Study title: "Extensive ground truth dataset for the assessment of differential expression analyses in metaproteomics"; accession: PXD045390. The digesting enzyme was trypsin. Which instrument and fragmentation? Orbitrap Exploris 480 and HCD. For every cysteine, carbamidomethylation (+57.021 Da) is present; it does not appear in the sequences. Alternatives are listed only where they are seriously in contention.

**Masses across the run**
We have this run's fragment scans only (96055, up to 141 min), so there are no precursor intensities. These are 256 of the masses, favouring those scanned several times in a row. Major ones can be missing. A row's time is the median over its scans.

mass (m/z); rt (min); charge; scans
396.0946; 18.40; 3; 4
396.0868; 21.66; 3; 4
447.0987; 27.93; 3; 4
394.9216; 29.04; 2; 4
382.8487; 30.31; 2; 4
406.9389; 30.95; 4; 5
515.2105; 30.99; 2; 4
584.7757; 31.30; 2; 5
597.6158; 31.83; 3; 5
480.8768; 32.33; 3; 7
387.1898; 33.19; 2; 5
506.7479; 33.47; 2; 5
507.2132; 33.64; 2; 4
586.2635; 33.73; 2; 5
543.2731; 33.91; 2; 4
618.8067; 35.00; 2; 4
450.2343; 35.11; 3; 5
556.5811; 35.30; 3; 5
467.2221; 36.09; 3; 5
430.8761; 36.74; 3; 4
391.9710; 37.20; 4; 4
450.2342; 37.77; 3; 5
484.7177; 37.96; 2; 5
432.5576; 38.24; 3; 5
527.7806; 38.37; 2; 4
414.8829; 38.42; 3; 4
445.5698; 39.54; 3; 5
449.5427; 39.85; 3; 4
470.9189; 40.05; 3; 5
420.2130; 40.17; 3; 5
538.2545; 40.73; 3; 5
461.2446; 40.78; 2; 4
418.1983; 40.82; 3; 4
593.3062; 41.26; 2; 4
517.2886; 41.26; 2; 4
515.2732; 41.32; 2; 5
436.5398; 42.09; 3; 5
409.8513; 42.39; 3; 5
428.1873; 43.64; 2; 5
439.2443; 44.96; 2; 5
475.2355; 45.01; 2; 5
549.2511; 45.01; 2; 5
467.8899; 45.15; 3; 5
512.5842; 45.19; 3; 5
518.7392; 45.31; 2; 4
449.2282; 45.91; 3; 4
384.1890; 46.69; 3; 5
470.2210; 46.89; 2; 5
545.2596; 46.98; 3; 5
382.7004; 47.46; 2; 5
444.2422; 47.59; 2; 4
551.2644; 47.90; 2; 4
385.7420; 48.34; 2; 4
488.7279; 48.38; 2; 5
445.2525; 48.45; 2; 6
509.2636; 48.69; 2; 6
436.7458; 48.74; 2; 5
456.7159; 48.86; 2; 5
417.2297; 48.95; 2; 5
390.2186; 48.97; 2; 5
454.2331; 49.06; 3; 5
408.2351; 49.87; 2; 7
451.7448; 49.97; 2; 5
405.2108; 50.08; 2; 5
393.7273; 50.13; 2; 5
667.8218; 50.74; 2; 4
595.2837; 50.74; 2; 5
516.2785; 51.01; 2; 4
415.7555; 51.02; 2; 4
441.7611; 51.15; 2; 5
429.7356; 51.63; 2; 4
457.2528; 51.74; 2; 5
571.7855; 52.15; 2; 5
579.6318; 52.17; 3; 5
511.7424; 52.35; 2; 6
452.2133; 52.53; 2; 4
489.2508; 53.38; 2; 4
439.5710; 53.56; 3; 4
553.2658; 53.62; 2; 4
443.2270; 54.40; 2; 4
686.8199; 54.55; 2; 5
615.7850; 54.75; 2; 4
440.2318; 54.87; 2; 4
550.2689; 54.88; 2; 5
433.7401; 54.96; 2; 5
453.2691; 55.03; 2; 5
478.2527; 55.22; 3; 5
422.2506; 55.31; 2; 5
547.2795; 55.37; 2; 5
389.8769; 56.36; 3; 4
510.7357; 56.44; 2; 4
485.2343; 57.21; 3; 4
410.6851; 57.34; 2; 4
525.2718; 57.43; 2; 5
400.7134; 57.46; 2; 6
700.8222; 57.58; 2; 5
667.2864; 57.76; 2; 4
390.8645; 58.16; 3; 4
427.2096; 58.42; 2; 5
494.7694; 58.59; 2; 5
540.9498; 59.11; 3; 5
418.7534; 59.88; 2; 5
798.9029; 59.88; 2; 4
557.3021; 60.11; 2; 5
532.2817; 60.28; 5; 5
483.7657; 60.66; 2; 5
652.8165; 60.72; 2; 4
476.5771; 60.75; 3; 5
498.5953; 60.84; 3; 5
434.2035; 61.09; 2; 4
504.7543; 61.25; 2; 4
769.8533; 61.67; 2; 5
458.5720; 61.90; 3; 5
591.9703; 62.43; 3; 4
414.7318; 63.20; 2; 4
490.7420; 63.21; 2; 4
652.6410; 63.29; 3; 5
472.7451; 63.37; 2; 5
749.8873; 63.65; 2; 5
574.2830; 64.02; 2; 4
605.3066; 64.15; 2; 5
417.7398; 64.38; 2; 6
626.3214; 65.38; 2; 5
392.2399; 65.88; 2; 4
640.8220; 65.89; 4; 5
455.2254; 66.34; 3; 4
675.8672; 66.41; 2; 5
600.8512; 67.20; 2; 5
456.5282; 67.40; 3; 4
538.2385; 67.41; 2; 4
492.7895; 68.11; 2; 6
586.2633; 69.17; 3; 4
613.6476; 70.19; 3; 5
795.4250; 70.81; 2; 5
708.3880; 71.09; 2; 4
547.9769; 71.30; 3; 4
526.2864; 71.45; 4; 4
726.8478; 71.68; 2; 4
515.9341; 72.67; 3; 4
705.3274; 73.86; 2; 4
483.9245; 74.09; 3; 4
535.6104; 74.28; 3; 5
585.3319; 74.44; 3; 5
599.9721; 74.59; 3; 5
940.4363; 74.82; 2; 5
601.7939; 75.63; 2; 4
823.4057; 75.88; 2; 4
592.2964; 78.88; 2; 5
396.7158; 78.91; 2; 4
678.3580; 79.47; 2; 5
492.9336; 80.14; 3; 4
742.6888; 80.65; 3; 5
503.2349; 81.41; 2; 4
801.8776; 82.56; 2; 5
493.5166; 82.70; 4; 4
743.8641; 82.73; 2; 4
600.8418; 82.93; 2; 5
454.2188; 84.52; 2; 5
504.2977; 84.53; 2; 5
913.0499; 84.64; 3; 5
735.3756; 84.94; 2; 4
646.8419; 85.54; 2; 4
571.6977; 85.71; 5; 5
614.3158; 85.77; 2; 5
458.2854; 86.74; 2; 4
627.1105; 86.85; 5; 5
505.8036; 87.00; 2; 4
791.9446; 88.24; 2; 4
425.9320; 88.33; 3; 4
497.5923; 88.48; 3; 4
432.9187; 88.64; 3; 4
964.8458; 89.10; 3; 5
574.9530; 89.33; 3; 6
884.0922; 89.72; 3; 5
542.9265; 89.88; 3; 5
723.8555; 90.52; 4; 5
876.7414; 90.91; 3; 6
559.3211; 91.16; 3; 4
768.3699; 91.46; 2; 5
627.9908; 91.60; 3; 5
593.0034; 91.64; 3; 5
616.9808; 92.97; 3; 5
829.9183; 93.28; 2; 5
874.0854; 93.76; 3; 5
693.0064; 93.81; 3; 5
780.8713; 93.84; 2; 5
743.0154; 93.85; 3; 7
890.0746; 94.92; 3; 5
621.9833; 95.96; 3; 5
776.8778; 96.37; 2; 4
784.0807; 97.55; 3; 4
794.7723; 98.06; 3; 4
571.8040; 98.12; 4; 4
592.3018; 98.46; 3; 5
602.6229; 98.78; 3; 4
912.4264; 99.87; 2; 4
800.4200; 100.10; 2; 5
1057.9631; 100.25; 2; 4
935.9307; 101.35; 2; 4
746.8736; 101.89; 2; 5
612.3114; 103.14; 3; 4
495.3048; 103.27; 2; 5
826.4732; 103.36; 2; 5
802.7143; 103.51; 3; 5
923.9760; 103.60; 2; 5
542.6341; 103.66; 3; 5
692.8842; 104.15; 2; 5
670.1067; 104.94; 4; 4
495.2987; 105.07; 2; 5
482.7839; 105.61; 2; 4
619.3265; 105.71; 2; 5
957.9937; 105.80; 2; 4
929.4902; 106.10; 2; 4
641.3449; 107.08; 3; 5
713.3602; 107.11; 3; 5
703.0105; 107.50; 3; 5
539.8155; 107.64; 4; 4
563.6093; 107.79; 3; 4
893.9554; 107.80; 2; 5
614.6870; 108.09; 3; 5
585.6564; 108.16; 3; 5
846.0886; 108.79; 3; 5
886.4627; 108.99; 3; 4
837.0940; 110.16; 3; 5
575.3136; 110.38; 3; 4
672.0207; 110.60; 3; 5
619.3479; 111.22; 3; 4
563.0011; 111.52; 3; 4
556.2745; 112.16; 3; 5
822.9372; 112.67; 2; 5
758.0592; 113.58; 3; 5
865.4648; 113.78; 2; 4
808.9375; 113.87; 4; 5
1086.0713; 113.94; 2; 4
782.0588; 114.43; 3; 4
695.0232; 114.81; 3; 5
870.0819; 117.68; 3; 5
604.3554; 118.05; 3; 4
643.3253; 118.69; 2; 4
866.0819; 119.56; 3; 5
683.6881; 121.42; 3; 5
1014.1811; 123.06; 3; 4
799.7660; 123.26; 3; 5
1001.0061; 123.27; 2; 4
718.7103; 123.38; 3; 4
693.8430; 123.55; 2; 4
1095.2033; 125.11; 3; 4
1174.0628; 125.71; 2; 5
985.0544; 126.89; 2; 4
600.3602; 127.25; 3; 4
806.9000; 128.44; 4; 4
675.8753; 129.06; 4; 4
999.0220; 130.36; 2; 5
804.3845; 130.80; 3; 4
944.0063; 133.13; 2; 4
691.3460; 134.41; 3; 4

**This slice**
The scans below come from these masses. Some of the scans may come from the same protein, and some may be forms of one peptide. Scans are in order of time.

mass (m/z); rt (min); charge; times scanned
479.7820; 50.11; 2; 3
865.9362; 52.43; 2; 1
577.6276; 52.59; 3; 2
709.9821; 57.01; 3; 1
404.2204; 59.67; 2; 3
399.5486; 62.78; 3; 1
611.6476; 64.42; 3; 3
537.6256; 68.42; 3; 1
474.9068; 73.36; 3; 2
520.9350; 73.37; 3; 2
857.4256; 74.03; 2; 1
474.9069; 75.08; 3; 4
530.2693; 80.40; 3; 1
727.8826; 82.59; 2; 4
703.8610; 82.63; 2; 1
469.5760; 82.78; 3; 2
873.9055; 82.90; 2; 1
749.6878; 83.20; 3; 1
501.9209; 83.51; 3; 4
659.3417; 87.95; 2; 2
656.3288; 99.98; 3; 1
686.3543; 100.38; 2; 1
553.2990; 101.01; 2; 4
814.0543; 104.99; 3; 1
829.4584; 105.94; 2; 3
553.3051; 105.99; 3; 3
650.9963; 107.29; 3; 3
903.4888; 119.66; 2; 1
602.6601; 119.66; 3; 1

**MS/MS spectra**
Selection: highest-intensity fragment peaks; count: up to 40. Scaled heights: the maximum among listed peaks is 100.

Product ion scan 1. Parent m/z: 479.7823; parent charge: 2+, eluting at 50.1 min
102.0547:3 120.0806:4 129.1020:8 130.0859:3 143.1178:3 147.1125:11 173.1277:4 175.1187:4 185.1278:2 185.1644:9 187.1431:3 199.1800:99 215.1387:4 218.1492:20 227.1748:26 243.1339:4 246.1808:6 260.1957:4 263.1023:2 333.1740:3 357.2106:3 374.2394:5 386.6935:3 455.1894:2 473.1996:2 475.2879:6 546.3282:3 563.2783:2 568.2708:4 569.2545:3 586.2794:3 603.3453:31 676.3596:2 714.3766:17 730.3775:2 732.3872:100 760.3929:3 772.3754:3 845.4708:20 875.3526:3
Ion assignments:
147.11	y1 +K
260.20	y2 +L
374.24	y3 +N
475.29	y4 +T
546.33	y5 +A
603.35	y6 +G
732.39	y7 +E
845.47	y8 +I
227.17	b2 +II
129.10	y1-H2O
130.09	y1-NH3
357.21	y3-NH3
714.38	y7-H2O
199.18	a2
215.14	int. IE-CO
243.13	int. IE
102.05	imm E
Best candidate: IIEGATNLK
Match confidence: 0.99
From: D-3-phosphoglycerate dehydrogenase (RL3960, Q1MC81, Rhizobium johnstonii)

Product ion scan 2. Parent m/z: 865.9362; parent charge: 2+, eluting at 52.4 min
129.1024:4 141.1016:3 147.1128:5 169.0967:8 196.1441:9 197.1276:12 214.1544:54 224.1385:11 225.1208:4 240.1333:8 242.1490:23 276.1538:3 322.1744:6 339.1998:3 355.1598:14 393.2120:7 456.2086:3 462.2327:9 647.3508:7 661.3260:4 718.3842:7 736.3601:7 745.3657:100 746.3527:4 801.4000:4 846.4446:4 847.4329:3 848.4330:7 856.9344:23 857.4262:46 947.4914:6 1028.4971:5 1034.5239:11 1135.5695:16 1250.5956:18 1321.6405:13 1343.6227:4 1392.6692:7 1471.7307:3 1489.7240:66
Ion assignments:
147.11	y1 +K
276.15	y2 +E
462.23	y3 +W
647.35	y5 +GK
718.38	y6 +A
846.44	y7 +Q
947.49	y8 +T
1034.52	y9 +S
1135.57	y10 +T
1250.60	y11 +D
1321.64	y12 +A
661.33	y12²⁺
1392.67	y13 +A
1489.72	y14 +P
745.37	y14²⁺
242.15	b2 +QL
339.20	b3 +P
129.10	y1-H2O
736.36	y14-H2O²⁺
224.14	b2-H2O
225.12	b2-NH3
322.17	b3-NH3
393.21	b4-NH3
214.15	a2
856.93	prec-H2O²⁺
857.43	prec-NH3²⁺
141.10	int. PA-CO
169.10	int. PA
240.13	int. PAA
355.16	int. PAAD
456.21	int. PAADT
Best candidate: QLPAADTSTQAGKWEK
Match confidence: 0.99
From: D-3-phosphoglycerate dehydrogenase (RL3960, Q1MC81, Rhizobium johnstonii)

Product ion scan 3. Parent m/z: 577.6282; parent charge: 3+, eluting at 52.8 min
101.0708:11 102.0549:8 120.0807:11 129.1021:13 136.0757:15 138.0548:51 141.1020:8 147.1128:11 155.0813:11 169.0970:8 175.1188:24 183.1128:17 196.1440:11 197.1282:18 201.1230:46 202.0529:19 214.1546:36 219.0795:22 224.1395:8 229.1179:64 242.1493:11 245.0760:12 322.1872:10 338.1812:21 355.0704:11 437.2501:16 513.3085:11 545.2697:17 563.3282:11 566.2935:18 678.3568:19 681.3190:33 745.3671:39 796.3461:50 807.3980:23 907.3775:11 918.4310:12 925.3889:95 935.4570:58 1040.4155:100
The same neutral mass as scan 2, at another charge and at about the same time. The peaks in common include that scan's b2, y1 and y14²⁺.
Ion assignments:
147.11	y1 +K
745.37	y14²⁺
242.15	b2 +QL
129.10	y1-H2O
224.14	b2-H2O
101.07	a1
214.15	a2
102.05	imm E
Best candidate: QLPAADTSTQAGKWEK
Match confidence: 0.60
Competing matches: other, 0.40
From: D-3-phosphoglycerate dehydrogenase (RL3960, Q1MC81, Rhizobium johnstonii), if the peptide is right
Probable second peptide in the scan: LDEDDEVYR, charge 2, m/z 577.25; its peaks: y1 175.12, b2 229.12, y2 338.18, y3 437.25, y4 566.29, y5 681.32, y6 796.35, y7 925.39, y8 1040.42

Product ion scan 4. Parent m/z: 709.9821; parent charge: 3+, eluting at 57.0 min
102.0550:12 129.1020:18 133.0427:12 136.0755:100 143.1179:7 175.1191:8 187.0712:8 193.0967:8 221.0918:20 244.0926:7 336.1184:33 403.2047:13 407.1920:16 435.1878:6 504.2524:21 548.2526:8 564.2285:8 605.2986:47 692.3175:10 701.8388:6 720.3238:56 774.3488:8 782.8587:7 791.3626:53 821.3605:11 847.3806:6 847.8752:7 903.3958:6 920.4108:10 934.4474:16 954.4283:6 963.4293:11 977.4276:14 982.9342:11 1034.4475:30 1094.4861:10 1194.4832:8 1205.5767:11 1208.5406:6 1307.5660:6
Ion assignments:
175.12	y1 +R
403.20	y3 +NN
504.25	y4 +T
605.30	y5 +T
720.32	y6 +D
791.36	y7 +A
920.41	y8 +E
977.43	y9 +G
1034.45	y10 +G
1194.48	y11 +C
1307.57	y12 +L
782.86	y14²⁺ +KE
847.38	y15²⁺ +E
954.43	y17²⁺ +DV
982.93	y18²⁺ +G
221.09	b2 +YG
336.12	b3 +D
435.19	b4 +V
564.23	b5 +E
692.32	b6 +K
821.36	b7 +E
934.45	b8 +L
1094.49	b9 +C
1208.54	b11 +GG
774.35	y7-NH3
193.10	a2
407.19	a4
187.07	int. GE
244.09	int. GGE
102.06	imm E
133.04	imm C(cam)
136.08	imm Y
847.88	y15²⁺ 13C
Best candidate: YGDVEKELCGGEADTTNNR
Match confidence: 0.99
From: Ribonuclease H (rnhA, Q1MKH6, Rhizobium johnstonii)

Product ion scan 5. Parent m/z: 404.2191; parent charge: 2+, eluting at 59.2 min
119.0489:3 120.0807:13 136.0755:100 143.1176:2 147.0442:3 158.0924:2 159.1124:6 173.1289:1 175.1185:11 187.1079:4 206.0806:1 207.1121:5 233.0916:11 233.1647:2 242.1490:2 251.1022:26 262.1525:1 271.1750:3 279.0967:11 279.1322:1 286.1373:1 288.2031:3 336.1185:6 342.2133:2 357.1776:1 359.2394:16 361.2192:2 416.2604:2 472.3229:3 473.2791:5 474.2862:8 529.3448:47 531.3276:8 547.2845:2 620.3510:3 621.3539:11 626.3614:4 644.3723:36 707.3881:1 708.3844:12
Ion assignments:
175.12	y1 +R
288.20	y2 +I
359.24	y3 +A
472.32	y4 +L
529.34	y5 +G
644.37	y6 +D
279.10	b2 +YD
336.12	b3 +G
158.09	y1-NH3
271.18	y2-NH3
342.21	y3-NH3
626.36	y6-H2O
251.10	a2
242.15	int. GLA
286.14	int. DGL
357.18	int. DGLA
136.08	imm Y
Best candidate: YDGLAIR
Match confidence: 0.90
From: D-3-phosphoglycerate dehydrogenase (RL3960, Q1MC81, Rhizobium johnstonii)

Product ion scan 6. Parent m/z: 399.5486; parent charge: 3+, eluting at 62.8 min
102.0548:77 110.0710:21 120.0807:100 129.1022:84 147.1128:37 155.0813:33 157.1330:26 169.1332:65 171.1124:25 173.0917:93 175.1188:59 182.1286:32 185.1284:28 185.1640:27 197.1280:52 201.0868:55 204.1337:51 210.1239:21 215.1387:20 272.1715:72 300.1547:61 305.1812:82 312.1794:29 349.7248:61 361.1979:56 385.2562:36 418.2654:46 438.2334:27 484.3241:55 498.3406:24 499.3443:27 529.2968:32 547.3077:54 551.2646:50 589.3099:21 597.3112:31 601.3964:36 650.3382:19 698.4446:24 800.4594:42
Ion assignments:
147.11	y1 +K
204.13	y2 +G
305.18	y3 +T
418.27	y4 +I
547.31	y5 +E
551.26	b5
650.34	b6 +V
129.10	y1-H2O
529.30	y5-H2O
102.05	imm E
120.08	imm F
Best candidate: SKFMGVEITGK
Match confidence: 0.99
From: D-3-phosphoglycerate dehydrogenase (RL3960, Q1MC81, Rhizobium johnstonii)

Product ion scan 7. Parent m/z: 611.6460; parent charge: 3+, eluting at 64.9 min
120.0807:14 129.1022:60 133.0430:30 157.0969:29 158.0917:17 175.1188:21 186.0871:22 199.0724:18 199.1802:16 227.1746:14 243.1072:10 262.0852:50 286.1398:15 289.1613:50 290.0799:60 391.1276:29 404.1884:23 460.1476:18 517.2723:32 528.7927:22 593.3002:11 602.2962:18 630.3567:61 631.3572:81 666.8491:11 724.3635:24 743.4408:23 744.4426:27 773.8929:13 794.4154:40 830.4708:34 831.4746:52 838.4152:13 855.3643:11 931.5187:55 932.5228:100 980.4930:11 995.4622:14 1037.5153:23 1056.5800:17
Ion assignments:
175.12	y1 +R
831.47	y7
1056.58	y9 +PQ
528.79	y9²⁺
666.85	y11²⁺ +FE
724.36	y12²⁺ +D
773.89	y13²⁺ +V
838.42	y14²⁺ +E
157.10	b2 +GV
286.14	b3 +E
158.09	y1-NH3
129.10	a2
120.08	imm F
Best candidate: GVEVDFEPQLGKDKDR picked at isotope +1
Match confidence: 0.90
From: D-3-phosphoglycerate dehydrogenase (RL3960, Q1MC81, Rhizobium johnstonii)

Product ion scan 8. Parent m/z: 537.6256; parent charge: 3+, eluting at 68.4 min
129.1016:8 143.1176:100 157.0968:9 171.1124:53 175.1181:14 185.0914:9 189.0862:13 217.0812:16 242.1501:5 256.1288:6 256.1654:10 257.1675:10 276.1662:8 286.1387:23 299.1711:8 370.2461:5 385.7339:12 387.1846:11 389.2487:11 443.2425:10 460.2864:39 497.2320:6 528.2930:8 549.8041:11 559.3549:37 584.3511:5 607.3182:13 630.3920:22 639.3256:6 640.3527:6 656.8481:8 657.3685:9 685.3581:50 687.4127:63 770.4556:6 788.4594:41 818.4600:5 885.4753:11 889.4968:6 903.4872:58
Ion assignments:
175.12	y1 +R
657.37	y6
770.46	y7 +I
385.73	y7²⁺
885.48	y8 +D
443.24	y8²⁺
549.80	y10²⁺ +NV
607.32	y11²⁺ +D
656.85	y12²⁺ +V
685.36	y13²⁺ +G
242.15	b3 +AGI
299.17	b4 +G
640.35	y6-NH3
Best candidate: AGIGVDNVDIPAASRR
Match confidence: 0.99
From: D-3-phosphoglycerate dehydrogenase (RL3960, Q1MC81, Rhizobium johnstonii)
Probable second peptide in the scan: GLDTGAVALTR, charge 2, m/z 537.30; its peaks: b2 171.11, y2 276.17, b3 286.14, b4 387.18, y3 389.25, y4 460.29, y5 559.35, y6 630.39, y7 687.41, y8 788.46, y9 903.49

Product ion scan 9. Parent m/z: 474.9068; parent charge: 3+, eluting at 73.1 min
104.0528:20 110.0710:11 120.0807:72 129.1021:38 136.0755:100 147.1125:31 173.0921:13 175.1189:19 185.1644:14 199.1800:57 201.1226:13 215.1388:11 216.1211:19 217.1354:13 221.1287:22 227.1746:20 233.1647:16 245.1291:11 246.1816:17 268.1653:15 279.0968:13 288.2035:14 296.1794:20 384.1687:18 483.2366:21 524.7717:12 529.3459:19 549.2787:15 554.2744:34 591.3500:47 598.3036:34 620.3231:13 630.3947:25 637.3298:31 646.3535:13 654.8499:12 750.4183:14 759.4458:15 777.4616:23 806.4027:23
Ion assignments:
147.11	y1 +K
591.35	y5
296.18	y5²⁺
384.17	b3 +M[Oxidation]HV
483.24	b4 +V
554.27	b5 +A
129.10	y1-H2O
104.05	imm M
110.07	imm H
120.08	imm F
136.08	imm Y
Best candidate: M[Oxidation]HVVAYDPFLSK
Match confidence: 0.90
From: D-3-phosphoglycerate dehydrogenase (RL3960, Q1MC81, Rhizobium johnstonii)

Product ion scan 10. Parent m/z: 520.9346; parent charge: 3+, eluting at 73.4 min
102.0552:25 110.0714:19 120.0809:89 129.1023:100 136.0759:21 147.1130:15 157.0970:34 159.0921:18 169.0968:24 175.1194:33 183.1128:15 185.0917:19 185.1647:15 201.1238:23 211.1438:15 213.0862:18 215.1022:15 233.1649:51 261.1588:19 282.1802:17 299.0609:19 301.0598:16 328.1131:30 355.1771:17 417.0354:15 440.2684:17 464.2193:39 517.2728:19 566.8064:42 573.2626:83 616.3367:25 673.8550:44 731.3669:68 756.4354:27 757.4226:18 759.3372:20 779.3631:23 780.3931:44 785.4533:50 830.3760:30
Ion assignments:
147.11	y1 +K
785.45	y7
157.10	b2 +GV
129.10	a2
102.06	imm E
120.08	imm F
Best candidate: GVEVDFEPQLGKDK
Match confidence: 0.55
Competing matches: other, 0.45
From: D-3-phosphoglycerate dehydrogenase (RL3960, Q1MC81, Rhizobium johnstonii), if the peptide is right
Probable second peptide in the scan: LPAWPGEDR, charge 2, m/z 520.76; its peaks: y1 175.12, b2 211.14, b3 282.18, y5 573.26, y6 759.34, y7 830.38

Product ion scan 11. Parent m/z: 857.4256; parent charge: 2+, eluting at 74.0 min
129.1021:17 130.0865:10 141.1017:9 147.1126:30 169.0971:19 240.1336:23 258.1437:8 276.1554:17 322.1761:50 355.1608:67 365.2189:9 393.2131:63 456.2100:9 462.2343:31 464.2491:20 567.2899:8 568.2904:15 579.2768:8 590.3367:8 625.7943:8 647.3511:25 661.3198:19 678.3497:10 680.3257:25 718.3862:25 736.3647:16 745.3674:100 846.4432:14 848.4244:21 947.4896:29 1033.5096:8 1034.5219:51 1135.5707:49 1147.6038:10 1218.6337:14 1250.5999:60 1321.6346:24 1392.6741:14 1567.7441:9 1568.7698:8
Relative to scan 2, this peptide measures about 17.02 Da lighter. The peaks in common include that scan's y8, y9, y10, y11, y12, y12²⁺, y13 and y14²⁺. Moved by the same mass: that scan's b3 to 322.18.
Ion assignments:
147.11	y1 +K
276.16	y2 +E
462.23	y3 +W
590.34	y4 +K
647.35	y5 +G
718.39	y6 +A
846.44	y7 +Q
947.49	y8 +T
1034.52	y9 +S
1135.57	y10 +T
568.29	y10²⁺
1250.60	y11 +D
1321.63	y12 +A
661.32	y12²⁺
1392.67	y13 +A
745.37	y14²⁺ +P
322.18	b3 +[Gln->pyro-Glu]-QLP
393.21	b4 +A
464.25	b5 +A
579.28	b6 +D
680.33	b7 +T
1567.74	b15
129.10	y1-H2O
130.09	y1-NH3
258.14	y2-H2O
736.36	y14-H2O²⁺
365.22	a4
848.42	prec-H2O²⁺
141.10	int. PA-CO
169.10	int. PA
240.13	int. PAA
355.16	int. PAAD
456.21	int. PAADT
Best candidate: [Gln->pyro-Glu]-QLPAADTSTQAGKWEK
Match confidence: 0.99
From: D-3-phosphoglycerate dehydrogenase (RL3960, Q1MC81, Rhizobium johnstonii)

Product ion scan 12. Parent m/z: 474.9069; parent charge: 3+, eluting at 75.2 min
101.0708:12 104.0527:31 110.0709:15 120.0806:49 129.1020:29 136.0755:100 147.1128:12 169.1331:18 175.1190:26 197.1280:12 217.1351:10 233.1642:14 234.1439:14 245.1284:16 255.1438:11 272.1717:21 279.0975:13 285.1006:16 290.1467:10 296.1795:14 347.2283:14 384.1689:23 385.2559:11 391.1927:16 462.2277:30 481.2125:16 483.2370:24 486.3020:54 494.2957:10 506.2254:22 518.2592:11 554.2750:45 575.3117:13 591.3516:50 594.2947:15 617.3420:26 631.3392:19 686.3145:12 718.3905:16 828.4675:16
Same precursor as scan 9, but 2 min later. Recurring here: scan 9's b3, b4, b5, y1, y5 and y5²⁺.
Ion assignments:
147.11	y1 +K
234.14	y2 +S
347.23	y3 +L
494.30	y4 +F
591.35	y5 +P
296.18	y5²⁺
285.10	b2 +M[Oxidation]H
384.17	b3 +V
483.24	b4 +V
554.28	b5 +A
129.10	y1-H2O
462.23	y8-NH3²⁺
217.14	int. PF-CO
245.13	int. PF
279.10	int. YD
104.05	imm M
110.07	imm H
120.08	imm F
136.08	imm Y
Best candidate: M[Oxidation]HVVAYDPFLSK
Match confidence: 0.99
From: D-3-phosphoglycerate dehydrogenase (RL3960, Q1MC81, Rhizobium johnstonii)

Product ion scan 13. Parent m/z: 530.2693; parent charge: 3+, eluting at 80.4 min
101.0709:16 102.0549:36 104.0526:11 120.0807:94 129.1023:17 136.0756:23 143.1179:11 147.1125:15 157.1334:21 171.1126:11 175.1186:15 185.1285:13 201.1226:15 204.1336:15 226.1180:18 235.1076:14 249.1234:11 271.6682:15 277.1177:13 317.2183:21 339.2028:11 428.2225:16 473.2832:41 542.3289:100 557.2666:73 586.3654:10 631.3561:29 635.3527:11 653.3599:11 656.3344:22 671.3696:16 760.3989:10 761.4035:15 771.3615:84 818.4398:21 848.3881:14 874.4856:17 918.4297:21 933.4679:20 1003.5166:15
Ion assignments:
147.11	y1 +K
204.13	y2 +G
317.22	y3 +L
542.33	y5 +PQ
271.67	y5²⁺
671.37	y6 +E
818.44	y7 +F
933.47	y8 +D
428.22	b4
557.27	b5 +E
656.33	b6 +V
771.36	b7 +D
918.43	b8 +F
129.10	y1-H2O
653.36	y6-H2O
143.12	int. LG-CO
171.11	int. LG
226.12	int. PQ
249.12	int. FE-CO
277.12	int. FE
339.20	int. PQL
101.07	imm Q
102.05	imm E
120.08	imm F
Best candidate: DRGVEVDFEPQLGK
Match confidence: 0.99
From: D-3-phosphoglycerate dehydrogenase (RL3960, Q1MC81, Rhizobium johnstonii)

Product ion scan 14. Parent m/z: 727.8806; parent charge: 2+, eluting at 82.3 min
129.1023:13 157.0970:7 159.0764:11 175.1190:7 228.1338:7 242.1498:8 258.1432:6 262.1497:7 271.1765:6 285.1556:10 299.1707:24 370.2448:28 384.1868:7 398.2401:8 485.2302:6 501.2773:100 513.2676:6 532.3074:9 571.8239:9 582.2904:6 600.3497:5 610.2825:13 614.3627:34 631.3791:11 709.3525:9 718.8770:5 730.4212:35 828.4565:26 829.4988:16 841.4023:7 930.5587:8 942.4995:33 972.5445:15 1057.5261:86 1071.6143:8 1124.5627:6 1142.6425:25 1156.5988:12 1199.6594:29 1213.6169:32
Compared with scan 8, this peptide measures about 156.11 Da lighter. Shared peaks include scan 8's b3, b4 and y1.
Ion assignments:
175.12	y1 +R
262.15	y2 +S
501.28	y5 +PAA
614.36	y6 +I
828.46	y8 +VD
942.50	y9 +N
1057.53	y10 +D
1156.60	y11 +V
1213.62	y12 +G
242.15	b3 +AGI
299.17	b4 +G
398.24	b5 +V
513.27	b6 +D
841.40	b9 +NVD
610.28	b7-NH3
709.35	b8-NH3
271.18	a4
370.24	a5
718.88	prec-H2O²⁺
129.10	int. GV-CO
157.10	int. GV
159.08	int. AS
228.13	int. GIG
Best candidate: AGIGVDNVDIPAASR
Match confidence: 0.99
From: D-3-phosphoglycerate dehydrogenase (RL3960, Q1MC81, Rhizobium johnstonii)

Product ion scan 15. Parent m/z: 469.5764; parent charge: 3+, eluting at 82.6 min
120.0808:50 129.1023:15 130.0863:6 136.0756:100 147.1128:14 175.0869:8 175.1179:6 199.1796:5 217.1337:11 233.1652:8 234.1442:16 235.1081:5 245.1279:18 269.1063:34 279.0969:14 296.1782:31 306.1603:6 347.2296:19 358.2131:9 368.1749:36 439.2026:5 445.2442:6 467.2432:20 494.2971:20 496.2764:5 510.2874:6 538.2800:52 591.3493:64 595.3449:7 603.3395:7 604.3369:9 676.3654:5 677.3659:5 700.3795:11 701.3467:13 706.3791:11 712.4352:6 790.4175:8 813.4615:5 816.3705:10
Relative to scan 9, this peptide measures about 15.99 Da lighter. Recurring here: that scan's y1, y5 and y5²⁺. Moved by the same mass: scan 9's b3 to 368.17, b4 to 467.24, b5 to 538.28.
Ion assignments:
147.11	y1 +K
234.14	y2 +S
347.23	y3 +L
494.30	y4 +F
591.35	y5 +P
296.18	y5²⁺
706.38	y6 +D
269.11	b2 +MH
368.17	b3 +V
467.24	b4 +V
538.28	b5 +A
701.35	b6 +Y
816.37	b7 +D
129.10	y1-H2O
130.09	y1-NH3
510.29	a5
217.13	int. PF-CO
235.11	int. AY
245.13	int. PF
279.10	int. YD
358.21	int. PFL
445.24	int. PFLS
120.08	imm F
136.08	imm Y
Best candidate: MHVVAYDPFLSK
Match confidence: 0.99
From: D-3-phosphoglycerate dehydrogenase (RL3960, Q1MC81, Rhizobium johnstonii)
Probable second peptide in the scan: FLRPGEIVSYVK, charge 3, m/z 469.94; its peaks: y4 496.28, y5 595.34, b6 700.38, b7 813.46

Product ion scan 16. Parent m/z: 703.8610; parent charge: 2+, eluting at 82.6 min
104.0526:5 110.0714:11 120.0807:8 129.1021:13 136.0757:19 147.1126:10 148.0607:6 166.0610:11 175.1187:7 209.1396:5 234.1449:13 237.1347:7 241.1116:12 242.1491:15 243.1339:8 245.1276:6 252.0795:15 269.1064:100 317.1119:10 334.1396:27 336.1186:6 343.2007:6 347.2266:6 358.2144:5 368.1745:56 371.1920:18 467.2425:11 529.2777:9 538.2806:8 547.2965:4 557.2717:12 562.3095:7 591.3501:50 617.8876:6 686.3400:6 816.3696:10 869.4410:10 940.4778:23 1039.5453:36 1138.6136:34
The same neutral mass as scan 15, at another charge and at about the same time. The peaks in common include scan 15's b3, b4, b5, b7, y1, y2, y3 and y5.
Ion assignments:
147.11	y1 +K
234.14	y2 +S
347.23	y3 +L
591.35	y5 +PF
869.44	y7 +YD
940.48	y8 +A
1039.55	y9 +V
1138.61	y10 +V
269.11	b2 +MH
368.17	b3 +V
467.24	b4 +V
538.28	b5 +A
816.37	b7 +YD
129.10	y1-H2O
241.11	a2
209.14	int. HV-CO
237.13	int. HV
245.13	int. PF
358.21	int. PFL
104.05	imm M
110.07	imm H
120.08	imm F
136.08	imm Y
Best candidate: MHVVAYDPFLSK
Match confidence: 0.99
From: D-3-phosphoglycerate dehydrogenase (RL3960, Q1MC81, Rhizobium johnstonii)

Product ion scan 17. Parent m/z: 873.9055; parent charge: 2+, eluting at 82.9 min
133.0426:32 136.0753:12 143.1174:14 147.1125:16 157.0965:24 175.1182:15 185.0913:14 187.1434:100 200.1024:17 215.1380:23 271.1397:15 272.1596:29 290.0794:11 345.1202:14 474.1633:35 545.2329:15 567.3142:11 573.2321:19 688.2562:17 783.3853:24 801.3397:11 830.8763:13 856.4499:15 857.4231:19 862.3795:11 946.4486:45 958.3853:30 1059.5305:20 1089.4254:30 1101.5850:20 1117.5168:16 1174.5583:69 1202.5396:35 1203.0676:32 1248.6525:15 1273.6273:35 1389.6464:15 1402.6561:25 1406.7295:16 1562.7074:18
Ion assignments:
147.11	y1 +K
567.31	y5
783.39	y7 +TD
946.45	y8 +Y
1059.53	y9 +L
1174.56	y10 +D
1273.63	y11 +V
1402.66	y12 +E
1562.71	y13 +C
185.09	b2 +SP
345.12	b3 +C
474.16	b4 +E
573.23	b5 +V
688.26	b6 +D
801.34	b7 +L
157.10	a2
545.23	a5
290.08	int. CE
133.04	imm C(cam)
136.08	imm Y
Best candidate: SPCEVDLYTDSAYVK
Match confidence: 0.90
From: Ribonuclease H (rnhA, Q1MKH6, Rhizobium johnstonii)
Probable second peptide in the scan: AQAAGTFGDGLGVVAASQK, charge 2, m/z 874.46; its peaks: b2 200.10, b3 271.14, y12 1101.59, y13 1248.65, y15 1406.73

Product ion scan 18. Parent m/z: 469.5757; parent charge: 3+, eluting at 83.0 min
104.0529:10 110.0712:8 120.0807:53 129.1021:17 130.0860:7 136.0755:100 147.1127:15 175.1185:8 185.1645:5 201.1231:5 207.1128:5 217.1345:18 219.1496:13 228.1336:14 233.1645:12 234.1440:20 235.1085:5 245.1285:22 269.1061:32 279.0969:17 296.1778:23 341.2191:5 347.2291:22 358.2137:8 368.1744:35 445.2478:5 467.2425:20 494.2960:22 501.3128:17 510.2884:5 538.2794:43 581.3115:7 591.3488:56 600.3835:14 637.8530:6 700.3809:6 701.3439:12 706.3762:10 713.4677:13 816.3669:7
Same precursor as scan 15 and at about the same time. Recurring here: scan 15's b7, y1, y2, y3, y4, y5, y5²⁺ and y6.
Ion assignments:
147.11	y1 +K
234.14	y2 +S
347.23	y3 +L
494.30	y4 +F
591.35	y5 +P
296.18	y5²⁺
706.38	y6 +D
269.11	b2 +MH
368.17	b3 +V
467.24	b4 +V
538.28	b5 +A
701.34	b6 +Y
816.37	b7 +D
129.10	y1-H2O
130.09	y1-NH3
510.29	a5
201.12	int. LS
207.11	int. AY-CO
217.13	int. PF-CO
235.11	int. AY
245.13	int. PF
279.10	int. YD
358.21	int. PFL
104.05	imm M
110.07	imm H
120.08	imm F
136.08	imm Y
Best candidate: MHVVAYDPFLSK
Match confidence: 0.99
From: D-3-phosphoglycerate dehydrogenase (RL3960, Q1MC81, Rhizobium johnstonii)

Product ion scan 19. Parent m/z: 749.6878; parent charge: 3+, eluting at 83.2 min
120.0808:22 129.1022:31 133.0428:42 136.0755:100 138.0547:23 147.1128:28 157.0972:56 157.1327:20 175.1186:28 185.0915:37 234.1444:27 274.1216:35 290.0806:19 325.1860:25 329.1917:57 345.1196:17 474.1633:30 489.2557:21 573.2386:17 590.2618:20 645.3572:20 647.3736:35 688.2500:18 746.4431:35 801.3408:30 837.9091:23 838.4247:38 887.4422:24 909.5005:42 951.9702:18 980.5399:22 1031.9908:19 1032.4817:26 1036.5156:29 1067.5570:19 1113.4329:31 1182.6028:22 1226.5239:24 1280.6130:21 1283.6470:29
Against scan 17, this peptide measures about 500.25 Da heavier. The peaks in common include scan 17's b2, b3, b4, b5, b6, b7 and y1. Moved by the same mass: scan 17's y5 to 1067.56 (y10 here), y7 to 1283.65 (y12 here).
Ion assignments:
147.11	y1 +K
234.14	y2 +S
647.37	y6
746.44	y7 +V
909.50	y8 +Y
980.54	y9 +A
1067.56	y10 +S
1182.60	y11 +D
1283.65	y12 +T
837.91	y15²⁺ +DLY
887.44	y16²⁺ +V
951.97	y17²⁺ +E
1031.99	y18²⁺ +C
185.09	b2 +SP
345.12	b3 +C
474.16	b4 +E
573.24	b5 +V
688.25	b6 +D
801.34	b7 +L
129.10	y1-H2O
157.10	a2
290.08	int. CE
133.04	imm C(cam)
136.08	imm Y
Best candidate: SPCEVDLYTDSAYVKDGISK
Match confidence: 0.99
From: Ribonuclease H (rnhA, Q1MKH6, Rhizobium johnstonii)

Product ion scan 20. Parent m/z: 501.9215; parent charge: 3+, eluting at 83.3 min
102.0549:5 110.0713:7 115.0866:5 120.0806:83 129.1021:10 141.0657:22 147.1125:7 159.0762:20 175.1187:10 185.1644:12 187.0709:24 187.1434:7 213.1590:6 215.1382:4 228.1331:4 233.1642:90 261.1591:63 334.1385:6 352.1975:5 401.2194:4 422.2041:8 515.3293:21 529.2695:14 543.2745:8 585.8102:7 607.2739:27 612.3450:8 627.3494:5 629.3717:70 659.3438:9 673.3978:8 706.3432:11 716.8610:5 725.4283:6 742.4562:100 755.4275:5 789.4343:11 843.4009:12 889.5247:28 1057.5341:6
Ion assignments:
147.11	y1 +K
607.27	y5
706.34	y6 +V
843.40	y7 +H
422.20	y7²⁺
1057.53	y9 +TL
529.27	y9²⁺
585.81	y10²⁺ +I
659.34	y11²⁺ +F
716.86	y12²⁺ +D
187.07	b2 +AD
334.14	b3 +F
129.10	y1-H2O
543.27	y5-CH4SO
627.35	y11-CH4SO²⁺
159.08	a2
352.20	int. TLH
110.07	imm H
120.08	imm F
Best candidate: ADFITLHVPM[Oxidation]TDK
Match confidence: 0.99
From: D-3-phosphoglycerate dehydrogenase (RL3960, Q1MC81, Rhizobium johnstonii)
Probable second peptide in the scan: IFINGAVLR, charge 2, m/z 501.81; its peaks: y1 175.12, b2 261.16, y5 515.33, y6 629.37, y7 742.46, y8 889.52

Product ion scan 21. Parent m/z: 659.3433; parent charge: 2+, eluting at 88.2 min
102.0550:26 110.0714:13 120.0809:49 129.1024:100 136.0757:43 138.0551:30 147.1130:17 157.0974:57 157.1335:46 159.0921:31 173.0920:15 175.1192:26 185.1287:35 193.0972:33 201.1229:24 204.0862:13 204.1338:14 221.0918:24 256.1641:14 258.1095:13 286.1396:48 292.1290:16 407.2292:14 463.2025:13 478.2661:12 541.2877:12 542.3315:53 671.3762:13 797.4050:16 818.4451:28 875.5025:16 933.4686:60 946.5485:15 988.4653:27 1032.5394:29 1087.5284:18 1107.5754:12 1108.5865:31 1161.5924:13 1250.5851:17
Against scan 13, the neutral mass is about 271.11 Da lighter. Shared peaks include that scan's y1, y2, y5, y6, y7 and y8.
Ion assignments:
147.11	y1 +K
204.13	y2 +G
542.33	y5 +PQL
671.38	y6 +E
818.45	y7 +F
933.47	y8 +D
1032.54	y9 +V
1161.59	y10 +E
157.10	b2 +GV
286.14	b3 +E
129.10	a2
102.06	imm E
120.08	imm F
Best candidate: GVEVDFEPQLGK
Match confidence: 0.90
From: D-3-phosphoglycerate dehydrogenase (RL3960, Q1MC81, Rhizobium johnstonii)
Probable second peptide in the scan: ALAANGDIYVNDAFSAAHR, charge 3, m/z 659.33; its peaks: y1 175.12, b2 185.13, b3 256.16, y5 541.29, y9 988.47, y10 1087.53

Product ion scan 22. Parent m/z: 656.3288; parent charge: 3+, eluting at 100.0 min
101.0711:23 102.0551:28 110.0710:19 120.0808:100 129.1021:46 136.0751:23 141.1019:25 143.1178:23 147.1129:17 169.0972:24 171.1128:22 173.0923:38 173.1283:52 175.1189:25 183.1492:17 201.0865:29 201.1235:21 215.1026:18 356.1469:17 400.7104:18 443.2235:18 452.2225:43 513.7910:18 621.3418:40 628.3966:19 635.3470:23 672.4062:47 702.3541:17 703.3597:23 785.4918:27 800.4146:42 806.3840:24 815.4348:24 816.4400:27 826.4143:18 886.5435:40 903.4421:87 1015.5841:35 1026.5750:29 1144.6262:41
Ion assignments:
175.12	y1 +R
635.35	y5
201.09	b2 +AE
173.09	a2
102.06	imm E
120.08	imm F
Best candidate: AEEM[Oxidation]GVTKVELEELFAR
Match confidence: 0.60
Competing matches: other, 0.40
From: D-3-phosphoglycerate dehydrogenase (RL3960, Q1MC81, Rhizobium johnstonii), if the peptide is right
Probable second peptide in the scan: APEETIAELIAR, charge 2, m/z 656.86; its peaks: b2 169.10, y6 672.41, y7 785.49, y9 1015.58, y10 1144.63

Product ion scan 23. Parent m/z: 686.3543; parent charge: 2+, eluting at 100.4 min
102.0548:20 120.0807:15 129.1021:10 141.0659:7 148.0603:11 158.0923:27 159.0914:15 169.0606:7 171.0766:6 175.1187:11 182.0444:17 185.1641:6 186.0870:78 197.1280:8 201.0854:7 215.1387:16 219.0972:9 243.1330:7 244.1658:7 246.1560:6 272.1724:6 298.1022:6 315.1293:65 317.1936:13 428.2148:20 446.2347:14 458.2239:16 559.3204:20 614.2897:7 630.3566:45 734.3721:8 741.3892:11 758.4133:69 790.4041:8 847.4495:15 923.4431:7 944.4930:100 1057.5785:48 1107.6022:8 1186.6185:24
Ion assignments:
175.12	y1 +R
246.16	y2 +A
317.19	y3 +A
446.23	y4 +E
559.32	y5 +L
630.36	y6 +A
758.41	y7 +Q
944.49	y8 +W
1057.58	y9 +L
1186.62	y10 +E
186.09	b2 +NA
315.13	b3 +E
428.21	b4 +L
614.29	b5 +W
741.39	y7-NH3
169.06	b2-NH3
298.10	b3-NH3
158.09	a2
201.09	int. AE
215.14	int. EL-CO
243.13	int. EL
102.05	imm E
159.09	imm W
Best candidate: NAELWQALEAAR
Match confidence: 0.99
From: Ribonuclease H (rnhA, Q1MKH6, Rhizobium johnstonii)

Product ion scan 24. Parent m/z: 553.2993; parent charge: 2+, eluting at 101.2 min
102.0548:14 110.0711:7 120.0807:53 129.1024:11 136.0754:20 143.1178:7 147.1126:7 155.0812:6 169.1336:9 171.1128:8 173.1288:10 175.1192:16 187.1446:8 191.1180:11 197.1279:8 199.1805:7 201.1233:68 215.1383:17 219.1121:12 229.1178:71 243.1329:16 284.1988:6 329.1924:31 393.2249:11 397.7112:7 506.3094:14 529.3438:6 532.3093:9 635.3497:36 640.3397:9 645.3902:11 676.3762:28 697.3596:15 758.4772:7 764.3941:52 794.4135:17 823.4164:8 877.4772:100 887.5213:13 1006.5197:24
Ion assignments:
175.12	y1 +R
393.22	y3 +FA
506.31	y4 +L
635.35	y5 +E
764.39	y6 +E
877.48	y7 +L
1006.52	y8 +E
229.12	b2 +VE
201.12	a2
191.12	int. FA-CO
215.14	int. EL-CO
219.11	int. FA
243.13	int. EL
102.05	imm E
120.08	imm F
Best candidate: VELEELFAR
Match confidence: 0.99
From: D-3-phosphoglycerate dehydrogenase (RL3960, Q1MC81, Rhizobium johnstonii)
Probable second peptide in the scan: VAYNALSFPGPVDPGR, charge 3, m/z 553.95; its peaks: b2 171.11, y3 329.19, y6 640.34, y7 697.36, y8 794.41

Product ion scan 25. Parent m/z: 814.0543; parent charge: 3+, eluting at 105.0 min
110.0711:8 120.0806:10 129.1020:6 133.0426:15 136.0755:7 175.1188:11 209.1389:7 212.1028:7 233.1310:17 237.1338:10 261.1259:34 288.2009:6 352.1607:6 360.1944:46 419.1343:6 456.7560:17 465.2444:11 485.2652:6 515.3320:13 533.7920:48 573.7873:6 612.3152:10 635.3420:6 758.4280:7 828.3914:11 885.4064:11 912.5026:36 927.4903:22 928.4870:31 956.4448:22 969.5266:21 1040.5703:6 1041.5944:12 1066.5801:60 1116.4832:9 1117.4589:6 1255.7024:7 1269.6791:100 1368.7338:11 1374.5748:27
Ion assignments:
175.12	y1 +R
288.20	y2 +L
515.33	y5 +GAV
758.43	y7 +GW
912.50	y9 +PG
456.76	y9²⁺
969.53	y10 +G
485.27	y10²⁺
1066.58	y11 +P
533.79	y11²⁺
237.13	b2 +HV
352.16	b3 +D
465.24	b4 +I
612.32	b5 +F
828.39	b7 +TD
885.41	b8 +G
956.44	b9 +A
1116.48	b10 +C
1374.57	b13 +SGN
209.14	a2
212.10	int. NP
419.13	int. CSGN
110.07	imm H
120.08	imm F
133.04	imm C(cam)
Best candidate: HVDIFTDGACSGNPGPGGWGAVLR
Match confidence: 0.99
From: Ribonuclease H (rnhA, Q1MKH6, Rhizobium johnstonii)

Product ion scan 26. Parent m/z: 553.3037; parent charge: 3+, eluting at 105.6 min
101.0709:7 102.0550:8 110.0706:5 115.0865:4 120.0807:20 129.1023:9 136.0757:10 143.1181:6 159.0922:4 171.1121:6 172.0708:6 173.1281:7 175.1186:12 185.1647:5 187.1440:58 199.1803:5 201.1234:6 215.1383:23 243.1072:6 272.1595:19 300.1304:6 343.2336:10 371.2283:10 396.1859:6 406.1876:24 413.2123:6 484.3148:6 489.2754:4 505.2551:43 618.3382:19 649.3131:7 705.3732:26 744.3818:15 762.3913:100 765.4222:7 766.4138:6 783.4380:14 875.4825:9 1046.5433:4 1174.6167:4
Ion assignments:
175.12	y1 +R
406.19	y3 +CA
505.26	y4 +V
618.34	y5 +I
705.37	y6 +S
762.39	y7 +G
875.48	y8 +I
1046.54	y10 +GN
1174.62	y12 +GA
215.14	b2 +TL
272.16	b3 +G
371.23	b4 +V
484.31	b5 +I
783.44	b9
744.38	y7-H2O
765.42	b9-H2O
766.41	b9-NH3
187.14	a2
343.23	a4
143.12	int. LG-CO
171.11	int. LG
172.07	int. GN
173.13	int. SI-CO
201.12	int. SI
243.11	int. AGN
300.13	int. GAGN
Best candidate: TLGVIGAGNIGSIVCAR
Match confidence: 0.99
From: D-3-phosphoglycerate dehydrogenase (RL3960, Q1MC81, Rhizobium johnstonii)

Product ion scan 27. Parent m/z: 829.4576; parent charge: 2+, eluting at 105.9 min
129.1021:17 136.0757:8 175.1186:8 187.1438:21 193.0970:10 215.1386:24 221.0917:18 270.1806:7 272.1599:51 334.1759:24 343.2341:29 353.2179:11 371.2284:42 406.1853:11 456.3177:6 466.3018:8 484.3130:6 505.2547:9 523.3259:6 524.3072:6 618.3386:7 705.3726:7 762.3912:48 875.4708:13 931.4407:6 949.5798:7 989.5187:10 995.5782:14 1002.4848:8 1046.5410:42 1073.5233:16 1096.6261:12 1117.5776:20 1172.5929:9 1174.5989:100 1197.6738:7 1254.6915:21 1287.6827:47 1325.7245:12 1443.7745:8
Same neutral mass as scan 26, in a different charge state and at about the same time. The peaks in common include scan 26's y3, y4, y5, y6, y7, y8, y10 and y12.
Ion assignments:
175.12	y1 +R
406.19	y3 +CA
505.25	y4 +V
618.34	y5 +I
705.37	y6 +S
762.39	y7 +G
875.47	y8 +I
989.52	y9 +N
1046.54	y10 +G
1117.58	y11 +A
1174.60	y12 +G
1287.68	y13 +I
1443.77	y15 +GV
215.14	b2 +TL
272.16	b3 +G
371.23	b4 +V
484.31	b5 +I
353.22	b4-H2O
466.30	b5-H2O
523.33	b6-H2O
187.14	a2
343.23	a4
456.32	a5
270.18	int. LGV
Best candidate: TLGVIGAGNIGSIVCAR
Match confidence: 0.99
From: D-3-phosphoglycerate dehydrogenase (RL3960, Q1MC81, Rhizobium johnstonii)

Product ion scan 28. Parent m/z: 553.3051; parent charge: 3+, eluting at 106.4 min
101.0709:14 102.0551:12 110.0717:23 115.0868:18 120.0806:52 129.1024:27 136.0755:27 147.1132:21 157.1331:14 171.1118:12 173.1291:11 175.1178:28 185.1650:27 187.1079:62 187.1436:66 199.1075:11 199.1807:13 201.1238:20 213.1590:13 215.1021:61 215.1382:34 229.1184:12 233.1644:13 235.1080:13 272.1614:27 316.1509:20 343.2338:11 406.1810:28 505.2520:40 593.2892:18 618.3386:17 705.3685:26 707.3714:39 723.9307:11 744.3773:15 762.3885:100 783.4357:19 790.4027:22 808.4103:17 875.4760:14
Same precursor as scan 26. Recurring here: scan 26's b9, y1, y3, y4, y5, y6, y7 and y8.
Ion assignments:
175.12	y1 +R
406.18	y3 +CA
505.25	y4 +V
618.34	y5 +I
705.37	y6 +S
762.39	y7 +G
875.48	y8 +I
215.14	b2 +TL
272.16	b3 +G
783.44	b9
744.38	y7-H2O
187.14	a2
171.11	int. LG
173.13	int. SI-CO
185.17	int. VI-CO
201.12	int. SI
213.16	int. VI
Best candidate: TLGVIGAGNIGSIVCAR
Match confidence: 0.99
From: D-3-phosphoglycerate dehydrogenase (RL3960, Q1MC81, Rhizobium johnstonii)

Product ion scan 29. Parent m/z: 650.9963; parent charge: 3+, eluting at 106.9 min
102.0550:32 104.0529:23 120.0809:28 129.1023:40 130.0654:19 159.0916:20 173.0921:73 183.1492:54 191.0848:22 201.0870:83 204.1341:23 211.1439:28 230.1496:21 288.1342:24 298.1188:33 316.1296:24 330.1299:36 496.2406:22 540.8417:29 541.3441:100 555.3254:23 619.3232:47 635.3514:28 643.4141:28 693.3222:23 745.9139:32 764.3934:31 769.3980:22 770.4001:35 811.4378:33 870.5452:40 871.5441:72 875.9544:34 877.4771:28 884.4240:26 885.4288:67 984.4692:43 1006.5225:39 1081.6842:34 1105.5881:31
Compared with scan 24, the neutral mass is about 845.38 Da heavier. The peaks in common include scan 24's y5, y6, y7 and y8.
Ion assignments:
635.35	y5
764.39	y6 +E
877.48	y7 +L
1006.52	y8 +E
1105.59	y9 +V
745.91	y13²⁺
811.44	y14²⁺ +M
875.95	y15²⁺ +E
201.09	b2 +AE
330.13	b3 +E
173.09	a2
102.06	imm E
104.05	imm M
120.08	imm F
Best candidate: AEEMGVTKVELEELFAR
Match confidence: 0.99
From: D-3-phosphoglycerate dehydrogenase (RL3960, Q1MC81, Rhizobium johnstonii)

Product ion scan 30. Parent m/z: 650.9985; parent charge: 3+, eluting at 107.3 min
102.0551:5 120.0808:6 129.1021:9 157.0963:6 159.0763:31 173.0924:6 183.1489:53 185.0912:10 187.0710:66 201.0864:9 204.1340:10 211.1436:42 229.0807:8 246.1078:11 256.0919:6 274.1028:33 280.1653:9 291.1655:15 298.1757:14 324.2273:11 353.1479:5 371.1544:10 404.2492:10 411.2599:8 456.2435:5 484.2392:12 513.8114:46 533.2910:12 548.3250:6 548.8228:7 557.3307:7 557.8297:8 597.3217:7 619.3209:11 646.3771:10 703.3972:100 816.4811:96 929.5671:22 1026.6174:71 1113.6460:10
Ion assignments:
201.09	b2 +AE
173.09	a2
102.06	imm E
120.08	imm F
Best candidate: AEEMGVTKVELEELFAR
Match confidence: 0.45
Competing matches: other, 0.55
From: D-3-phosphoglycerate dehydrogenase (RL3960, Q1MC81, Rhizobium johnstonii), if the peptide is right
Probable second peptide in the scan: DASPILGLELSGK, charge 2, m/z 650.36; its peaks: b2 187.07, y2 204.13, b3 274.10, y3 291.17, b4 371.15, y4 404.25, b5 484.24, y5 533.29, b6 597.32, y6 646.38, y7 703.40, y8 816.48, y9 929.57, y10 1026.62, y11 1113.65

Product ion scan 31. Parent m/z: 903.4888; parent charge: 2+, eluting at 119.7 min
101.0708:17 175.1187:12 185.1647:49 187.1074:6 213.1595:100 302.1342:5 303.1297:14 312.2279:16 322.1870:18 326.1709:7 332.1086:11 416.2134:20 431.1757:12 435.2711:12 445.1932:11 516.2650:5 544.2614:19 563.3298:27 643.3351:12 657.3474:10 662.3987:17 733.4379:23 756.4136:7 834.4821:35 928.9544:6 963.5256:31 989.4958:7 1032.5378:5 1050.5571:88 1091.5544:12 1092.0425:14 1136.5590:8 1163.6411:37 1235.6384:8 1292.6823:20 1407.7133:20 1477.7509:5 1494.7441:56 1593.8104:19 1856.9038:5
Ion assignments:
175.12	y1 +R
322.19	y2 +F
435.27	y3 +I
563.33	y4 +Q
662.40	y5 +V
733.44	y6 +A
834.48	y7 +T
963.53	y8 +E
1050.56	y9 +S
1163.64	y10 +L
1292.68	y11 +E
1407.71	y12 +D
1494.74	y13 +S
1593.81	y14 +V
213.16	b2 +VL
312.23	b3 +V
643.34	b6 +SDE
756.41	b7 +L
1032.54	y9-H2O
185.16	a2
187.11	int. VS
302.13	int. VSD
332.11	int. SDE
431.18	int. VSDE
445.19	int. SDEL
101.07	imm Q
Best candidate: VLVSDELSETAVQIFR
Match confidence: 0.99
From: D-3-phosphoglycerate dehydrogenase (RL3960, Q1MC81, Rhizobium johnstonii)
Probable second peptide in the scan: SSQIIPVEPFDYVVFGGSGDLAERK, charge 3, m/z 904.13; its peaks: b3 303.13, b4 416.21, y10 989.50, y12 1235.64

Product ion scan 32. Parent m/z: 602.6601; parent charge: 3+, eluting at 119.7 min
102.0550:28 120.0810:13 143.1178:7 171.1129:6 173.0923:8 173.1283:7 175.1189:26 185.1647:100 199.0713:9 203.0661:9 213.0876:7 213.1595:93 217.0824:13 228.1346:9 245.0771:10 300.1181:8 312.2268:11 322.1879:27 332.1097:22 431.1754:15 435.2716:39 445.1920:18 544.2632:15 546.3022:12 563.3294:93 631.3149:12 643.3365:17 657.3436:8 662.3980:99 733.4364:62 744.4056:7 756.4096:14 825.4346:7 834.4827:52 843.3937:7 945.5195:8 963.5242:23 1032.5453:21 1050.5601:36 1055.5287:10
Same neutral mass as scan 31, in a different charge state and at about the same time. The peaks in common include that scan's y2, y3, y4, y5, y6, y7, y8 and y9.
Ion assignments:
175.12	y1 +R
322.19	y2 +F
435.27	y3 +I
563.33	y4 +Q
662.40	y5 +V
733.44	y6 +A
834.48	y7 +T
963.52	y8 +E
1050.56	y9 +S
213.16	b2 +VL
312.23	b3 +V
756.41	b7
546.30	y4-NH3
945.52	y8-H2O
1032.55	y9-H2O
825.43	b8-H2O
1055.53	b10-H2O
185.16	a2
143.12	int. AV-CO
171.11	int. AV
173.09	int. TA
199.07	int. SE-H2O
203.07	int. SD
217.08	int. SE
228.13	int. VQ
245.08	int. DE
332.11	int. SDE
431.18	int. VSDE
445.19	int. SDEL
102.06	imm E
120.08	imm F
Best candidate: VLVSDELSETAVQIFR
Match confidence: 0.99
From: D-3-phosphoglycerate dehydrogenase (RL3960, Q1MC81, Rhizobium johnstonii)

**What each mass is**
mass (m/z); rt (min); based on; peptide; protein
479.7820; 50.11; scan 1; IIEGATNLK; D-3-phosphoglycerate dehydrogenase (Q1MC81)
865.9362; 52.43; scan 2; QLPAADTSTQAGKWEK; D-3-phosphoglycerate dehydrogenase (Q1MC81)
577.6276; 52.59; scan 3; QLPAADTSTQAGKWEK (uncertain); D-3-phosphoglycerate dehydrogenase (Q1MC81), if the peptide is right
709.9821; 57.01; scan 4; YGDVEKELCGGEADTTNNR; rnhA
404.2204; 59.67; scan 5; YDGLAIR; D-3-phosphoglycerate dehydrogenase (Q1MC81)
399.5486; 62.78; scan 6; SKFMGVEITGK; D-3-phosphoglycerate dehydrogenase (Q1MC81)
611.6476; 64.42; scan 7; GVEVDFEPQLGKDKDR picked at isotope +1; D-3-phosphoglycerate dehydrogenase (Q1MC81)
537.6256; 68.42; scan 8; AGIGVDNVDIPAASRR; D-3-phosphoglycerate dehydrogenase (Q1MC81)
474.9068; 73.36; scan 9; M[Oxidation]HVVAYDPFLSK; D-3-phosphoglycerate dehydrogenase (Q1MC81)
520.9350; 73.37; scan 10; GVEVDFEPQLGKDK (uncertain); D-3-phosphoglycerate dehydrogenase (Q1MC81), if the peptide is right
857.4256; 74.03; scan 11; [Gln->pyro-Glu]-QLPAADTSTQAGKWEK; D-3-phosphoglycerate dehydrogenase (Q1MC81)
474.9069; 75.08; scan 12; M[Oxidation]HVVAYDPFLSK; D-3-phosphoglycerate dehydrogenase (Q1MC81)
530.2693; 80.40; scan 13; DRGVEVDFEPQLGK; D-3-phosphoglycerate dehydrogenase (Q1MC81)
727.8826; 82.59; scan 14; AGIGVDNVDIPAASR; D-3-phosphoglycerate dehydrogenase (Q1MC81)
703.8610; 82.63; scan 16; MHVVAYDPFLSK; D-3-phosphoglycerate dehydrogenase (Q1MC81)
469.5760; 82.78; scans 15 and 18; MHVVAYDPFLSK; D-3-phosphoglycerate dehydrogenase (Q1MC81)
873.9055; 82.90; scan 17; SPCEVDLYTDSAYVK; rnhA
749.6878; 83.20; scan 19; SPCEVDLYTDSAYVKDGISK; rnhA
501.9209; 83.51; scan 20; ADFITLHVPM[Oxidation]TDK; D-3-phosphoglycerate dehydrogenase (Q1MC81)
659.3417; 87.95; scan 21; GVEVDFEPQLGK; D-3-phosphoglycerate dehydrogenase (Q1MC81)
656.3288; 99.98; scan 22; AEEM[Oxidation]GVTKVELEELFAR (uncertain); D-3-phosphoglycerate dehydrogenase (Q1MC81), if the peptide is right
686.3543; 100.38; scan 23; NAELWQALEAAR; rnhA
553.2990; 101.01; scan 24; VELEELFAR; D-3-phosphoglycerate dehydrogenase (Q1MC81)
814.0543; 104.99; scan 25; HVDIFTDGACSGNPGPGGWGAVLR; rnhA
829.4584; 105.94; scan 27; TLGVIGAGNIGSIVCAR; D-3-phosphoglycerate dehydrogenase (Q1MC81)
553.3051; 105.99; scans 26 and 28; TLGVIGAGNIGSIVCAR; D-3-phosphoglycerate dehydrogenase (Q1MC81)
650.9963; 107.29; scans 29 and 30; AEEMGVTKVELEELFAR; D-3-phosphoglycerate dehydrogenase (Q1MC81)
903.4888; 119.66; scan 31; VLVSDELSETAVQIFR; D-3-phosphoglycerate dehydrogenase (Q1MC81)
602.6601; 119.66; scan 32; VLVSDELSETAVQIFR; D-3-phosphoglycerate dehydrogenase (Q1MC81)

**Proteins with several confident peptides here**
- Scans 1, 2, 5, 6, 7, 8, 9, 11, 12, 13, 14, 15, 16, 18, 20, 21, 24, 26, 27, 28, 29, 31 and 32: 15 peptides of D-3-phosphoglycerate dehydrogenase (RL3960, Q1MC81, Rhizobium johnstonii). These scans cover residues 5-38, 46-52, 61-69, 74-89, 118-161, 167-178 and 181-210 of its 531 residues. Scans 3, 10, 22 and 30 may belong here too.
- Scans 4, 17, 19, 23 and 25: 5 peptides of Ribonuclease H (rnhA, Q1MKH6, Rhizobium johnstonii). These scans cover residues 3-45, 60-79 and 99-110 of its 151 residues.